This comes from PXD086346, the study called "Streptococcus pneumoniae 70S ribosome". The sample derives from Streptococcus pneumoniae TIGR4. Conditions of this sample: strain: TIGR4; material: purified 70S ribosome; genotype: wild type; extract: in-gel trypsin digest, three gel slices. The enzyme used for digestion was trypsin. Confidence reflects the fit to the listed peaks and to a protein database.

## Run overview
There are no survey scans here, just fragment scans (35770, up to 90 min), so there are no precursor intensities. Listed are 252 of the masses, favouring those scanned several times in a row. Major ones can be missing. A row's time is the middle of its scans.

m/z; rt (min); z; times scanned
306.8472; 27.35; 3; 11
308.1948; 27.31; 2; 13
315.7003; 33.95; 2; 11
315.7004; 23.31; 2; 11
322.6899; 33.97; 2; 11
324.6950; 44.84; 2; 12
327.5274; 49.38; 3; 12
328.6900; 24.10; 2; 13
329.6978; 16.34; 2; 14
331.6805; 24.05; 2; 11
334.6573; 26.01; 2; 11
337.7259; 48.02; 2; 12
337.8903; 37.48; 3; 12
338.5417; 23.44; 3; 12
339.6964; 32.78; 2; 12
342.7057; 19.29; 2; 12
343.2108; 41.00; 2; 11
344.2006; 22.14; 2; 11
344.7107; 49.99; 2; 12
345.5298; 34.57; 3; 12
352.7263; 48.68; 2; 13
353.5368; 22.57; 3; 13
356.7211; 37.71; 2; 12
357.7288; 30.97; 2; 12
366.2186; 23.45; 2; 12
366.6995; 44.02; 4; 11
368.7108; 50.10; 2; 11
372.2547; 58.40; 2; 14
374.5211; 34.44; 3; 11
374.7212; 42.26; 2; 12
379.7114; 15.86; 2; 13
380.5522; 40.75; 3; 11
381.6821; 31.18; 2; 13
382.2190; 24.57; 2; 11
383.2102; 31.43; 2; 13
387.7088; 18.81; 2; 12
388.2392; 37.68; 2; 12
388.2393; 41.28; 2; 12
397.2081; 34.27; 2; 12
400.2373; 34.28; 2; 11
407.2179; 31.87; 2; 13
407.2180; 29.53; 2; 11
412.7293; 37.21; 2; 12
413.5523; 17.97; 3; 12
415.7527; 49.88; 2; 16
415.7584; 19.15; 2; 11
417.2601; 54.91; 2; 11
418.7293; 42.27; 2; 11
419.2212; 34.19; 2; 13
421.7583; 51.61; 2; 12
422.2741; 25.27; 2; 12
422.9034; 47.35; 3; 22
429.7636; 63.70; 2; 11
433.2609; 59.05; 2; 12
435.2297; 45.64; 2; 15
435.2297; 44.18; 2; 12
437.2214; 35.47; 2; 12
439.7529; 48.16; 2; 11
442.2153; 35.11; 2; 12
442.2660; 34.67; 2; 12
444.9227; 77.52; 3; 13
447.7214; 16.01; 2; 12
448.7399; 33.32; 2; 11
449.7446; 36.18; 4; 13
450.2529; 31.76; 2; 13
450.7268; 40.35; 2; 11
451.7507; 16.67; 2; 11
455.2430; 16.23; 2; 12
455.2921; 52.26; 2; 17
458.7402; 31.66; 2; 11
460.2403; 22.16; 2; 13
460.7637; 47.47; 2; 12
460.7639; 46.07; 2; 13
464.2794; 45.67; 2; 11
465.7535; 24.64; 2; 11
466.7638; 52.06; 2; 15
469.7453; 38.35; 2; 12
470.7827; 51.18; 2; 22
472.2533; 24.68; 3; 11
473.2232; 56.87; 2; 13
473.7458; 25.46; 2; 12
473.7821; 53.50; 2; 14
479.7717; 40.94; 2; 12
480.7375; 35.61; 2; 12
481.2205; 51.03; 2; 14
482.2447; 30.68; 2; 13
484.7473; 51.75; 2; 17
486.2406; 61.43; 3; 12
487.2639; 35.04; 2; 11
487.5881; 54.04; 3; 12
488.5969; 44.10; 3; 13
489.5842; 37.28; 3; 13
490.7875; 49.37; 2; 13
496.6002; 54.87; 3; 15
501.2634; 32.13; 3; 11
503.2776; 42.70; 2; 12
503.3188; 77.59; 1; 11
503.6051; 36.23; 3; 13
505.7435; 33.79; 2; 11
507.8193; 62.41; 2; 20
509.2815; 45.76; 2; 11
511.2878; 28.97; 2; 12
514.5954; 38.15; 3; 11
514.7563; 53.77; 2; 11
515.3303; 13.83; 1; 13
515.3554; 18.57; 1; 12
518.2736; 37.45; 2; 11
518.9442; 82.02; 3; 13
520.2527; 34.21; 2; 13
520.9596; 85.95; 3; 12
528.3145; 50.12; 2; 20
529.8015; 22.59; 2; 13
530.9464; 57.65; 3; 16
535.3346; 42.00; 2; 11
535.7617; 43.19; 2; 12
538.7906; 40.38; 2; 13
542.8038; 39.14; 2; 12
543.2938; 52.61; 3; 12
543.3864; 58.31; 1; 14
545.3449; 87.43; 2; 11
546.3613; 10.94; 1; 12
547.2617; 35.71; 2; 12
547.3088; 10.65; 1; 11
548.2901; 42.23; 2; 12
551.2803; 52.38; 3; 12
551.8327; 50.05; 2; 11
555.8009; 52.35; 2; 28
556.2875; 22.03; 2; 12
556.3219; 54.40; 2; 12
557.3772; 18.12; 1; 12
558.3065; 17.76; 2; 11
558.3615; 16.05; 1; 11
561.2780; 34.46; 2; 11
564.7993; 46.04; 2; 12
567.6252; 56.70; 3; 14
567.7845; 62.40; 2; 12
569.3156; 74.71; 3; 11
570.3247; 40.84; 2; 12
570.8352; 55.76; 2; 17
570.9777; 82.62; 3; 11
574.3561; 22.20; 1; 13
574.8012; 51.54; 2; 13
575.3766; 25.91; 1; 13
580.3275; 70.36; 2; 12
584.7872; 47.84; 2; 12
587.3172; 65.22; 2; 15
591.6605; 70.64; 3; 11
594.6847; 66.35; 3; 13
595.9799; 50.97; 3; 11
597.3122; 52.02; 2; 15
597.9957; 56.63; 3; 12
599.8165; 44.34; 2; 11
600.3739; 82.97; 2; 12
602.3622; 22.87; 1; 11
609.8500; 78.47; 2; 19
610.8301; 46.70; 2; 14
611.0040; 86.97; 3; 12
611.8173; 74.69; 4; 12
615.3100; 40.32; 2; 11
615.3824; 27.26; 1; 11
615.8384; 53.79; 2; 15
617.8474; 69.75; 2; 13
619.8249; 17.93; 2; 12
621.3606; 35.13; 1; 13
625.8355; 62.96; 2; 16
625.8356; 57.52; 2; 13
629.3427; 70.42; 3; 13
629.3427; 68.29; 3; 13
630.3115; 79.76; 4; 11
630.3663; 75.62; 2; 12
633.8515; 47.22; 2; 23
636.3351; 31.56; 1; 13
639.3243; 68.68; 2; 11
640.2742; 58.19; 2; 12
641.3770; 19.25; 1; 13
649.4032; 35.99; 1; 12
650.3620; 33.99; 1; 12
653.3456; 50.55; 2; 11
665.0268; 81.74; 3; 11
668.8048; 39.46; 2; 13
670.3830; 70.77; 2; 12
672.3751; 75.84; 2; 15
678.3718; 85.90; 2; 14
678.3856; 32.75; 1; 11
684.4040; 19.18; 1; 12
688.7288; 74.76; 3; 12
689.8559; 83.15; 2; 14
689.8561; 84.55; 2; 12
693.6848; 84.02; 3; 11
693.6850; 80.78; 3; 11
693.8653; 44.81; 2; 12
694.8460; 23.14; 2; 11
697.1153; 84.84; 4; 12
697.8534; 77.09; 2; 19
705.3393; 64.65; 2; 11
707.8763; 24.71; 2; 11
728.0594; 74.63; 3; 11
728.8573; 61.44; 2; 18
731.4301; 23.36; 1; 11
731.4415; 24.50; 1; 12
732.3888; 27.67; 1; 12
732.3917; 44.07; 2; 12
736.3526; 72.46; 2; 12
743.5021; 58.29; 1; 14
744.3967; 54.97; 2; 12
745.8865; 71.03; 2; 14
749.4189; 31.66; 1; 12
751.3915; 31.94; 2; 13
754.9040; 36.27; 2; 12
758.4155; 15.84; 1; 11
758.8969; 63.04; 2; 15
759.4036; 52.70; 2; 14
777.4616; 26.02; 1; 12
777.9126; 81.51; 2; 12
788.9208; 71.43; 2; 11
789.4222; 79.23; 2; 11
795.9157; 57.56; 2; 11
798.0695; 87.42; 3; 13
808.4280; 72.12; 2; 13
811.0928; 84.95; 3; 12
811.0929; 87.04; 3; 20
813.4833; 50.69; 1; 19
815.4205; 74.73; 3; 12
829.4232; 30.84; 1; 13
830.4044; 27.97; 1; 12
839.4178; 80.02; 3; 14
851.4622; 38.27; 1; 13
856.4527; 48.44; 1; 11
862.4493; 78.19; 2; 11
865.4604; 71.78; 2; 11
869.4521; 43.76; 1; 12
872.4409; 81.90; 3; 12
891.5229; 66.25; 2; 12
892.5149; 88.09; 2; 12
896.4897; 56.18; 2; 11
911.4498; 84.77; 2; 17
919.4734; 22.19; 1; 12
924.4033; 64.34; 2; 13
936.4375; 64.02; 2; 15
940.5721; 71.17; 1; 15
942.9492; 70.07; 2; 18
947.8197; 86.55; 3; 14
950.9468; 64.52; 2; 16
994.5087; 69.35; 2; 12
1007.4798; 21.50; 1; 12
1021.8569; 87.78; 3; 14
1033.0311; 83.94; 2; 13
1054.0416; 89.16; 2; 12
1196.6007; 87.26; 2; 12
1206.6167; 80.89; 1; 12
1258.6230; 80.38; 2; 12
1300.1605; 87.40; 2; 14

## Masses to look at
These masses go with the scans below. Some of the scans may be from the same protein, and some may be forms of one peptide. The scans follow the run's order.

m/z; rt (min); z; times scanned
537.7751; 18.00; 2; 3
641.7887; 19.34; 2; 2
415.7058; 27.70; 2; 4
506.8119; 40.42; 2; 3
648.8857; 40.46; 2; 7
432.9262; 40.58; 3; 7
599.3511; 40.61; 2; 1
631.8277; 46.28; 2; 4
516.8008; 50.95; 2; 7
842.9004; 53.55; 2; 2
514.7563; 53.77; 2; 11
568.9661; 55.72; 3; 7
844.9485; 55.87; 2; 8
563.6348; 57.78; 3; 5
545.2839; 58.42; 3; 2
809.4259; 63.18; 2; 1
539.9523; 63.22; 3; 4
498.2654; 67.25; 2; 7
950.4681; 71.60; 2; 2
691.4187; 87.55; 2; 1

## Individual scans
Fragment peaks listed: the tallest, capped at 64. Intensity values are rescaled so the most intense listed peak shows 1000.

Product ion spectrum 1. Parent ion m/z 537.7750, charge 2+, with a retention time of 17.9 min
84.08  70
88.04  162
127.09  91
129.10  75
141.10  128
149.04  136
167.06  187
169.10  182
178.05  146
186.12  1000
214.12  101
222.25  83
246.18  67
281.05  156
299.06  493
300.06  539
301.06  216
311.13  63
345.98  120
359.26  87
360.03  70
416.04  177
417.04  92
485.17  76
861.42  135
Annotation: a2+ at 186.12; immonium D at 88.04; y8+ at 861.42; b2+ at 214.12; y3+ at 359.26; y1-H2O+ at 129.10; immonium K-NH3 at 84.08; y2+ at 246.18
Peptide matches:
* NVSGNEDLVK - 90%

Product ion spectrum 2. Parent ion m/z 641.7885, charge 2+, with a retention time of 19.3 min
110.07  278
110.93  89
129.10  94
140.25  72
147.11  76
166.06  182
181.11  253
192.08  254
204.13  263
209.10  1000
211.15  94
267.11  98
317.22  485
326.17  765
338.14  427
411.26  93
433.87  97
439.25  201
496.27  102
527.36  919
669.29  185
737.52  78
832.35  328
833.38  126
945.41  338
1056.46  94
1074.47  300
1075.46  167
Annotation: b2+ at 209.10; b3+ at 338.14; y7+ at 945.41; y6+ at 832.35; y8+ at 1074.47; immonium H at 110.07; a2+ at 181.11; y5+ at 669.29; HE internal at 267.11; y8-H2O+ at 1056.46
Peptide matches:
* AHELYYSRDE - 90%

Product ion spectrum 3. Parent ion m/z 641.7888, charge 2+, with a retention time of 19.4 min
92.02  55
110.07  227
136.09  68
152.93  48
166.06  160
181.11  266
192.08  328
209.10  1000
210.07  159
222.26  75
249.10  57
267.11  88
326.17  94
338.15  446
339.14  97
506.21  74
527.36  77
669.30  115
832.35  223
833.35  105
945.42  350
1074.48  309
The same precursor as scan 2 and at about the same time. The peaks in common include scan 2's b2+, b3+, y5+, y6+, y7+ and y8+.
Annotation: b2+ at 209.10; b3+ at 338.15; y7+ at 945.42; y8+ at 1074.48; a2+ at 181.11; immonium H at 110.07; y6+ at 832.35; y5+ at 669.30; HE internal at 267.11; HE-H2O internal at 249.10
Peptide matches:
* AHELYYSRDE - 90%

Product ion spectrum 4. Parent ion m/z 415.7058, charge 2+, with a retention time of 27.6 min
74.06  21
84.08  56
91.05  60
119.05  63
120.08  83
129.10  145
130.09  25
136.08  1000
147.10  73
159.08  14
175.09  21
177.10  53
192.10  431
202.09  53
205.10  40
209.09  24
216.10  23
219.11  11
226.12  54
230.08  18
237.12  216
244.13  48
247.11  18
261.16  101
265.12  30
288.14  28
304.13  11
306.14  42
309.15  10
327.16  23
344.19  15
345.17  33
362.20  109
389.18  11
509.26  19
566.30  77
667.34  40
Annotation: immonium Y at 136.08; a2+ at 237.12; y1-H2O+ at 129.10; y3+ at 362.20; y2+ at 261.16; immonium F at 120.08; y5+ at 566.30; GF-CO internal at 177.10; y2-NH3+ at 244.13; TGF internal at 306.14; GF internal at 205.10; y6+ at 667.34; y3-NH3+ at 345.17; b2+ at 265.12; TGF-H2O internal at 288.14; y1-NH3+ at 130.09; TN internal at 216.10; immonium T at 74.06; y4+ at 509.26; b2-H2O+ at 247.11; y3-H2O+ at 344.19; TG internal at 159.08; b3-H2O+ at 304.13
Peptide matches:
* YTGFTNK - 99%

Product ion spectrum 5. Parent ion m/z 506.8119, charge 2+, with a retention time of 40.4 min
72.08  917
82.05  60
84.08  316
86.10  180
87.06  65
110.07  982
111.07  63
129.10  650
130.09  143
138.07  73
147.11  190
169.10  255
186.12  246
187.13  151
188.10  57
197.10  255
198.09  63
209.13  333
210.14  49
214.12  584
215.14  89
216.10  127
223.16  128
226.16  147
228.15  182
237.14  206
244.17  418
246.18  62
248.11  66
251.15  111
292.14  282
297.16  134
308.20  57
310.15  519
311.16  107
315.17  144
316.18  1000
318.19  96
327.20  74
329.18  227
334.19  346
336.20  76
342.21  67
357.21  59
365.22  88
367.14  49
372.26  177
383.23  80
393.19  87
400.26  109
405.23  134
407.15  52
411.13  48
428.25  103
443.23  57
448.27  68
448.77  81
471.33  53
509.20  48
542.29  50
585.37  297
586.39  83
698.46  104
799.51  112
Annotation: immonium V at 72.08; y1-H2O+ at 129.10; b2+ at 214.12; y2+ at 244.17; y5+ at 585.37; a2+ at 186.12; NTI internal at 329.18; y1+ at 147.11; immonium L/I at 86.10; y3+ at 372.26; y2-H2O+ at 226.16; b3+ at 315.17; b3-H2O+ at 297.16; y7+ at 799.51; y7++ at 400.26; y6+ at 698.46; b4+ at 428.25; y8-NH3++ at 448.77; INV internal at 327.20; y8-H2O++ at 448.27; NVK internal at 342.21; immonium N at 87.06; NTIN internal at 443.23; y4+ at 471.33; b5+ at 542.29
Peptide matches:
* VNTINVKPK - 99%

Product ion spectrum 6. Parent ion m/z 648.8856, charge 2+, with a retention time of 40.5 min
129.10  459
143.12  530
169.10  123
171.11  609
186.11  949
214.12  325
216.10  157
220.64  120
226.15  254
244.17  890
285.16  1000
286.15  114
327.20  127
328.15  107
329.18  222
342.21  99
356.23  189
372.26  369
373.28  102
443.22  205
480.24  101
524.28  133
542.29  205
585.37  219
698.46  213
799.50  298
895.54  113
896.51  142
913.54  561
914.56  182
Relative to scan 5, this peptide measures about 284.15 Da heavier. Shared peaks include that scan's y2+, y3+, y5+, y6+ and y7+.
Annotation: b3+ at 285.16; y2+ at 244.17; b2+ at 171.11; y8+ at 913.54; a2+ at 143.12; y1-H2O+ at 129.10; y3+ at 372.26; NV internal at 214.12; y7+ at 799.50; y2-H2O+ at 226.15; NTI internal at 329.18; y5+ at 585.37; y6+ at 698.46; NT internal at 216.10; y8-NH3+ at 896.51; INV internal at 327.20; y8-H2O+ at 895.54
Peptide matches:
* VANVNTINVKPK - 99%

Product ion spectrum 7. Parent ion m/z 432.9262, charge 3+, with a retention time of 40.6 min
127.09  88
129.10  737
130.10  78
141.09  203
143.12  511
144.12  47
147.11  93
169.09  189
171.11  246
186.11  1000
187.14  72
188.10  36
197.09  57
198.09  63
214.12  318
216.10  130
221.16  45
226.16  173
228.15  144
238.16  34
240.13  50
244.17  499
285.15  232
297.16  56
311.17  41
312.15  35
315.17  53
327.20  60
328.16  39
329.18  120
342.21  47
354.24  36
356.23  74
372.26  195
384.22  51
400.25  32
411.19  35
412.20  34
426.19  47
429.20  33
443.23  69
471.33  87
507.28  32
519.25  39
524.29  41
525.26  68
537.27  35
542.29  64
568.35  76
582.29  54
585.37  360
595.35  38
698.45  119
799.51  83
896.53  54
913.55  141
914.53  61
The same neutral mass as scan 6, in a different charge state and at about the same time. The peaks in common include that scan's b2+, b3+, y2+, y3+, y5+, y6+, y7+ and y8+.
Annotation: y1-H2O+ at 129.10; a2+ at 143.12; y2+ at 244.17; y5+ at 585.37; b2+ at 171.11; b3+ at 285.15; y3+ at 372.26; y2-H2O+ at 226.16; y8+ at 913.55; NTI internal at 329.18; y6+ at 698.45; y1+ at 147.11; y4+ at 471.33; y7+ at 799.51; y5-NH3+ at 568.35; a4+ at 356.23; INV internal at 327.20; VNT-H2O internal at 297.16; y8-NH3+ at 896.53; b6-NH3+ at 582.29; VNT internal at 315.17; b4+ at 384.22; NVK internal at 342.21; NVN internal at 328.16; y7++ at 400.25
Peptide matches:
* VANVNTINVKPK - 99%

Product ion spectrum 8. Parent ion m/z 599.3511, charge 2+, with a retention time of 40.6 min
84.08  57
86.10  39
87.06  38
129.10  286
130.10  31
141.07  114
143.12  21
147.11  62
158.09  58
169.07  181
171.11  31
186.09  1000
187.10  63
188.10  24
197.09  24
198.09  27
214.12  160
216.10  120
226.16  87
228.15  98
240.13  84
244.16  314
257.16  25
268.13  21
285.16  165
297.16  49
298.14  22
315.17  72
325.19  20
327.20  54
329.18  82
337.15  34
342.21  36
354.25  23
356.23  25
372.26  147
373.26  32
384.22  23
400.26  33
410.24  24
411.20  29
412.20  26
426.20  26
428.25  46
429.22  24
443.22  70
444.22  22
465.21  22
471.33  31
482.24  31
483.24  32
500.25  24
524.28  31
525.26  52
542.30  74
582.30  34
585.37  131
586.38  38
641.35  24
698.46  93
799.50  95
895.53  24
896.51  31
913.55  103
Compared with scan 6, this peptide measures about 99.07 Da lighter. Recurring here: that scan's y2+, y3+, y5+, y6+, y7+ and y8+.
Annotation: y2+ at 244.16; y1-H2O+ at 129.10; b3+ at 285.16; y3+ at 372.26; y5+ at 585.37; y8+ at 913.55; y7+ at 799.50; y6+ at 698.46; y2-H2O+ at 226.16; NTI internal at 329.18; VNT internal at 315.17; NTIN internal at 443.22; y1+ at 147.11; a2+ at 158.09; immonium K-NH3 at 84.08; INV internal at 327.20; VNT-H2O internal at 297.16; VNTI internal at 428.25; immonium L/I at 86.10; immonium N at 87.06; NVK internal at 342.21; y7++ at 400.26; y8-NH3+ at 896.51; y4+ at 471.33; b5-H2O+ at 482.24; a3+ at 257.16; b5+ at 500.25; y8-H2O+ at 895.53; b3-NH3+ at 268.13
Peptide matches:
* ANVNTINVKPK - 99%

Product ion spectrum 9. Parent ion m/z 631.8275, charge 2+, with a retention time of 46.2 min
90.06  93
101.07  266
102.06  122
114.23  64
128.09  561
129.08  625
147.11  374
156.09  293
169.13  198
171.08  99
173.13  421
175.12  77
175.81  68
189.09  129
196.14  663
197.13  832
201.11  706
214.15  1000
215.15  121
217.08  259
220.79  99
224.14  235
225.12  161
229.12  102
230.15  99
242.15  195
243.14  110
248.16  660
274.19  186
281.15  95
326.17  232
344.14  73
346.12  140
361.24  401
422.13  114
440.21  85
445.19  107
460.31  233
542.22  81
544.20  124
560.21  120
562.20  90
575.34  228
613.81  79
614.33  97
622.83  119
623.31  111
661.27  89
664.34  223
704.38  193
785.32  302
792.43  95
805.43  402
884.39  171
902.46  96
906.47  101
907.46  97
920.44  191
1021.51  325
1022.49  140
Annotation: a2+ at 214.15; y2+ at 248.16; y7+ at 805.43; y3+ at 361.24; y1+ at 147.11; y9+ at 1021.51; b7-H2O+ at 785.32; a1+ at 101.07; TD internal at 217.08; b2-H2O+ at 224.14; y4+ at 460.31; b3-NH3+ at 326.17; y5+ at 575.34; b2+ at 242.15; y6+ at 704.38; y8+ at 920.44; b8-H2O+ at 884.39; b2-NH3+ at 225.12; DTE internal at 346.12; TD-CO internal at 189.09; immonium E at 102.06; precursor-H2O++ at 622.83; precursor-NH3++ at 623.31; y2-H2O+ at 230.15; y8-H2O+ at 902.46; b4-H2O+ at 440.21
Peptide matches:
* QITDTEDVLTK - 99%

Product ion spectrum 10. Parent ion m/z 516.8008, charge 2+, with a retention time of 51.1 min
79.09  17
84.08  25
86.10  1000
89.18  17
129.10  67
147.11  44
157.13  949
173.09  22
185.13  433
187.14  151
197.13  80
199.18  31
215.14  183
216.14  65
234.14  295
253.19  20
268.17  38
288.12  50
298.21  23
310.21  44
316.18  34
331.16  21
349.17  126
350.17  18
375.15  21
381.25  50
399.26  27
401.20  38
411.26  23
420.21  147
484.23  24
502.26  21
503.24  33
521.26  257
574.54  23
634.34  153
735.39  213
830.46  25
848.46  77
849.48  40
Annotation: immonium L/I at 86.10; a2+ at 157.13; b2+ at 185.13; y2+ at 234.14; y5+ at 521.26; y7+ at 735.39; IT internal at 215.14; y6+ at 634.34; IT-CO internal at 187.14; y4+ at 420.21; y3+ at 349.17; IT-H2O internal at 197.13; y1-H2O+ at 129.10; y2-H2O+ at 216.14; TAD internal at 288.12; b4-H2O+ at 381.25; y1+ at 147.11; LTAD internal at 401.20; y5-H2O+ at 503.24; b4+ at 399.26; immonium K-NH3 at 84.08; y8-H2O+ at 830.46; b3+ at 298.21; TA internal at 173.09; y3-H2O+ at 331.16
Peptide matches:
* AIITLTADSK - 99%

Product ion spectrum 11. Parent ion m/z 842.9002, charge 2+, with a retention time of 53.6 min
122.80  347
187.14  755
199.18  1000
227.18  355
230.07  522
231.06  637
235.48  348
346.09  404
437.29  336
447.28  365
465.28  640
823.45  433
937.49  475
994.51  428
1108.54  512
Annotation: y8+ at 937.49
Peptide matches:
* DEEKVM[Oxidation]QEFIAAMK - 40%
* DEEKVMQEFIAAM[Oxidation]K - 5%
* something else - 55%
Too few site-determining ions to place the modification firmly.

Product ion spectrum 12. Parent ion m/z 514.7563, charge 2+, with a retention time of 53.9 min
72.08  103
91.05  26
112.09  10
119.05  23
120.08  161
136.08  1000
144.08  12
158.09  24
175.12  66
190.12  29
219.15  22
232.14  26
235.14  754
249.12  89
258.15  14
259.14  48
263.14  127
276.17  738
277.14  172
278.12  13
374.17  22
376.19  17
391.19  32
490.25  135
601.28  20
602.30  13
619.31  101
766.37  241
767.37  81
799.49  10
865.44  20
Annotation: immonium Y at 136.08; a2+ at 235.14; y2+ at 276.17; y6+ at 766.37; immonium F at 120.08; b2+ at 263.14; immonium V at 72.08; y5+ at 619.31; y1+ at 175.12; y2-NH3+ at 259.14; y3+ at 391.19; y1-NH3+ at 158.09; y3-NH3+ at 374.17; y7+ at 865.44; y2-H2O+ at 258.15; immonium R-NH3 at 112.09
Peptide matches:
* YVFEVDTR - 99%

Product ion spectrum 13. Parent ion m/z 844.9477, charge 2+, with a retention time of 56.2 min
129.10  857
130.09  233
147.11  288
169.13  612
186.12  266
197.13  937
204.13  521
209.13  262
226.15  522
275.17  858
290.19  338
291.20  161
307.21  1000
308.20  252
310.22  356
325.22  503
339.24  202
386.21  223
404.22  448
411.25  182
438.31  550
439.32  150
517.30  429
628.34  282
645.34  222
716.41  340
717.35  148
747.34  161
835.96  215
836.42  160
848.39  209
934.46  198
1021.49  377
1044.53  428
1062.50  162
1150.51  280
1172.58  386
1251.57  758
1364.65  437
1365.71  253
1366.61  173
Annotation: b3-H2O+ at 307.21; y3+ at 275.17; y1-H2O+ at 129.10; y12+ at 1251.57; b4+ at 438.31; b2+ at 226.15; y2+ at 204.13; b3+ at 325.22; y4+ at 404.22; y13+ at 1364.65; y5+ at 517.30; b10+ at 1044.53; b11+ at 1172.58; y10+ at 1021.49; y7+ at 716.41; y1+ at 147.11; y6-NH3+ at 628.34; y11+ at 1150.51; y2-H2O+ at 186.12; b2-NH3+ at 209.13; y1-NH3+ at 130.09; y4-H2O+ at 386.21; y6+ at 645.34; precursor-H2O++ at 835.96; y9+ at 934.46; precursor-NH3++ at 836.42
Peptide matches:
* KPVITESSMAQLEAGK - 99%

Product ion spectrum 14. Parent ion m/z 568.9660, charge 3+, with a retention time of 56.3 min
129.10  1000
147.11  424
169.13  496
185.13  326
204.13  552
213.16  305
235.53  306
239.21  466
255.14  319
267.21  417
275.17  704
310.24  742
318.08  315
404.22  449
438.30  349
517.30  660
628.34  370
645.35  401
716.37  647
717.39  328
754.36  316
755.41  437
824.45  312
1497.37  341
Against scan 13, the neutral mass is about 16.00 Da heavier. Recurring here: that scan's b4+, y1+, y2+, y3+, y5+ and y6+.
Annotation: y1-H2O+ at 129.10; y3+ at 275.17; y5+ at 517.30; y2+ at 204.13; b7+ at 755.41; y1+ at 147.11; y6+ at 645.35; y6-NH3+ at 628.34; b4+ at 438.30; b8-H2O+ at 824.45
Peptide matches:
* KPVITESSM[Oxidation]AQLEAGK - 90%

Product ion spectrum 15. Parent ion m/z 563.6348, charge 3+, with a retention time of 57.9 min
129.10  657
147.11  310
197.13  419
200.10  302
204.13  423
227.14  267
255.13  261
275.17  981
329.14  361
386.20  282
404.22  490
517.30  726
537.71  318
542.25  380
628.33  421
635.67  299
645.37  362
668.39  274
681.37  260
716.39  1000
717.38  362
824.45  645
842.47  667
The same neutral mass as scan 13, in a different charge state, but 2 min later. Recurring here: scan 13's y1+, y2+, y3+, y4+, y5+ and y7+.
Annotation: y7+ at 716.39; y3+ at 275.17; y5+ at 517.30; b8+ at 842.47; y1-H2O+ at 129.10; b8-H2O+ at 824.45; y4+ at 404.22; y2+ at 204.13; y6-NH3+ at 628.33; PV internal at 197.13; y1+ at 147.11; AQ internal at 200.10; y4-H2O+ at 386.20; b6+ at 668.39
Peptide matches:
* KPVITESSMAQLEAGK - 99%

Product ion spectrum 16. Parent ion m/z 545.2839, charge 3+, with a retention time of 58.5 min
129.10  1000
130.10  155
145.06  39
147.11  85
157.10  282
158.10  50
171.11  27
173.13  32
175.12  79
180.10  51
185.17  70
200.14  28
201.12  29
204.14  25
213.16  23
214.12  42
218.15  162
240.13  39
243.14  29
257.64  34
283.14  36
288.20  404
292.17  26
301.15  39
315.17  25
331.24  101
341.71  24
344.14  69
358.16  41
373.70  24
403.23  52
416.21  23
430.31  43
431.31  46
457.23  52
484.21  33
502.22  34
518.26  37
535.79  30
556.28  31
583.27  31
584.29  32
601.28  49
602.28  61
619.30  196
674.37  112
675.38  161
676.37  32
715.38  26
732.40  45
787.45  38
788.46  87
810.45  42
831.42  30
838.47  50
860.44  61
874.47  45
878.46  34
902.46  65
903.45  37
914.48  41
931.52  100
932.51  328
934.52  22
Annotation: y2+ at 288.20; y5+ at 619.30; y1+ at 175.12; DDI internal at 344.14; b8+ at 902.46; y8+ at 860.44; y5-NH3+ at 602.28; y3+ at 403.23; y6+ at 732.40; y5-H2O++ at 301.15; y4+ at 518.26; b4++ at 257.64; b7+ at 831.42; b7++ at 416.21
Peptide matches:
* LM[Oxidation]RPPYGAITDDIR - 99%

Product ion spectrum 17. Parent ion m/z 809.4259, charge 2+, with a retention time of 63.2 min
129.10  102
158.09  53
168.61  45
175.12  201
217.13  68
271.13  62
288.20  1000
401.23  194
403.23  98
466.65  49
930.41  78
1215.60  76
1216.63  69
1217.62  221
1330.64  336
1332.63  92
Relative to scan 16, this peptide measures about 15.99 Da lighter. Shared peaks include that scan's y1+, y2+ and y3+.
Annotation: y2+ at 288.20; b12+ at 1330.64; y11+ at 1217.62; y1+ at 175.12; b3+ at 401.23; y3+ at 403.23; b11+ at 1215.60; a2+ at 217.13; y1-NH3+ at 158.09
Peptide matches:
* LMRPPYGAITDDIR - 90%

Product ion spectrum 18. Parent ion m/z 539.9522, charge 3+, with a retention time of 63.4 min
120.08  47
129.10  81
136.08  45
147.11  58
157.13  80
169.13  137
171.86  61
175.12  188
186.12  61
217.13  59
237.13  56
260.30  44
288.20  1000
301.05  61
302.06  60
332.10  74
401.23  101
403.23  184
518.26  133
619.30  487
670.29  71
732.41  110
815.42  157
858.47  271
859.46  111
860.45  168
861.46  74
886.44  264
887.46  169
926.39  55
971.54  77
Same neutral mass as scan 17, in a different charge state and at about the same time. Shared peaks include that scan's b3+, y1+, y2+ and y3+.
Annotation: y2+ at 288.20; y5+ at 619.30; y1+ at 175.12; y3+ at 403.23; y8+ at 860.45; b7+ at 815.42; y4+ at 518.26; b3+ at 401.23; a2+ at 217.13; immonium Y at 136.08
Peptide matches:
* LMRPPYGAITDDIR - 99%

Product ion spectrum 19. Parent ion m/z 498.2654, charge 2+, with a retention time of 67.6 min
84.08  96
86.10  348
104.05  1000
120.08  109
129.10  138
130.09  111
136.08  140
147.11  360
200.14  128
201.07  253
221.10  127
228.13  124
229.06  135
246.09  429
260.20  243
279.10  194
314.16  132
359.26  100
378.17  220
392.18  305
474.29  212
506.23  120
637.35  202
Annotation: immonium M at 104.05; b2+ at 246.09; y1+ at 147.11; immonium L/I at 86.10; LYD internal at 392.18; y2+ at 260.20; YDV internal at 378.17; y4+ at 474.29; y5+ at 637.35; YD internal at 279.10; immonium Y at 136.08; y1-H2O+ at 129.10; b2-NH3+ at 229.06; NL-CO internal at 200.14; NL internal at 228.13; NLYD internal at 506.23; y1-NH3+ at 130.09; y3+ at 359.26; immonium K-NH3 at 84.08
Peptide matches:
* MNLYDVIK - 99%

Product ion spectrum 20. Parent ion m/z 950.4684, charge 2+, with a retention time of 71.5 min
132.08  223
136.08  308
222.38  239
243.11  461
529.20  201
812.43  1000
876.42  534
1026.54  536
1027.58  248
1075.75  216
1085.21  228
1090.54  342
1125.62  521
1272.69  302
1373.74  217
Annotation: y7-CH4SO+ at 812.43; y7+ at 876.42; y10-CH4SO+ at 1125.62; b2+ at 243.11; y9+ at 1090.54; immonium Y at 136.08; y11-CH4SO+ at 1272.69; y12-CH4SO+ at 1373.74
Peptide matches:
* NQGYTFVTIPEM[Oxidation]LNTR - 60%
* something else - 40%

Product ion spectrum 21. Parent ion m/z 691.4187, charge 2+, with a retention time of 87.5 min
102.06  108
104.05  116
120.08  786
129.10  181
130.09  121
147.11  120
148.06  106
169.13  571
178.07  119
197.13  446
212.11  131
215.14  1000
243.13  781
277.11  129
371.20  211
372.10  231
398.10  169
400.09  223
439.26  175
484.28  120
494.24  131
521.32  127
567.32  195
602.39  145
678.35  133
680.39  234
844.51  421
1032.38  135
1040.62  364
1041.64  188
Annotation: a2+ at 215.14; b2+ at 243.13; VP-CO internal at 169.13; VP internal at 197.13; y7+ at 844.51; y1-H2O+ at 129.10; y5+ at 602.39; y1-NH3+ at 130.09; y1+ at 147.11; a1+ at 102.06
Peptide matches:
* EIVPVLEQLITK - 99%

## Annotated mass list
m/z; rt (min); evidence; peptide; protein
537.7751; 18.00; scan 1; NVSGNEDLVK; pgdA
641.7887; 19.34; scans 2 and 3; AHELYYSRDE; pgdA
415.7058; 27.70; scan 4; YTGFTNK; rplW
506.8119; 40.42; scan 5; VNTINVKPK; rplW
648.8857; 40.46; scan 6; VANVNTINVKPK; rplW
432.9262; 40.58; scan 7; VANVNTINVKPK; rplW
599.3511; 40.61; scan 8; ANVNTINVKPK; rplW
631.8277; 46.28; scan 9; QITDTEDVLTK; pgdA
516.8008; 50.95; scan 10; AIITLTADSK; rplW
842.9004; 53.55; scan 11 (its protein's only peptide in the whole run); DEEKVM[Oxidation]QEFIAAMK (only a guess); wcwK, if the peptide is right (rests on one peptide)
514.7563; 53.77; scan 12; YVFEVDTR; rplW
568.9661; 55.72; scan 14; KPVITESSM[Oxidation]AQLEAGK; rplW
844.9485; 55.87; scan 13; KPVITESSMAQLEAGK; rplW
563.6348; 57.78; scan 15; KPVITESSMAQLEAGK; rplW
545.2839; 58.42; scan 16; LM[Oxidation]RPPYGAITDDIR; pgdA
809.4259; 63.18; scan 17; LMRPPYGAITDDIR; pgdA
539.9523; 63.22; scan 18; LMRPPYGAITDDIR; pgdA
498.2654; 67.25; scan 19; MNLYDVIK; rplW
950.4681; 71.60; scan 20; NQGYTFVTIPEM[Oxidation]LNTR (uncertain); pgdA, if the peptide is right
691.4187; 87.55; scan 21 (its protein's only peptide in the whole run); EIVPVLEQLITK; Transcriptional regulator, BglG family (A0A0H2URY8) (rests on one peptide)

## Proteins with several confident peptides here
- Scans 1, 2, 3, 9, 16, 17 and 18: 4 peptides of Peptidoglycan-N-acetylglucosamine deacetylase (pgdA, Q8DP63). These scans cover residues 305-314, 344-354, 362-375 and 454-463 of its 463 residues. Scan 20 may belong here too.
- Scans 4, 5, 6, 7, 8, 10, 12, 13, 14, 15 and 19: 8 peptides of Large ribosomal subunit protein uL23 (rplW, Q97SV3). These scans cover residues 1-32, 51-62, 69-75 and 79-88 of its 98 residues.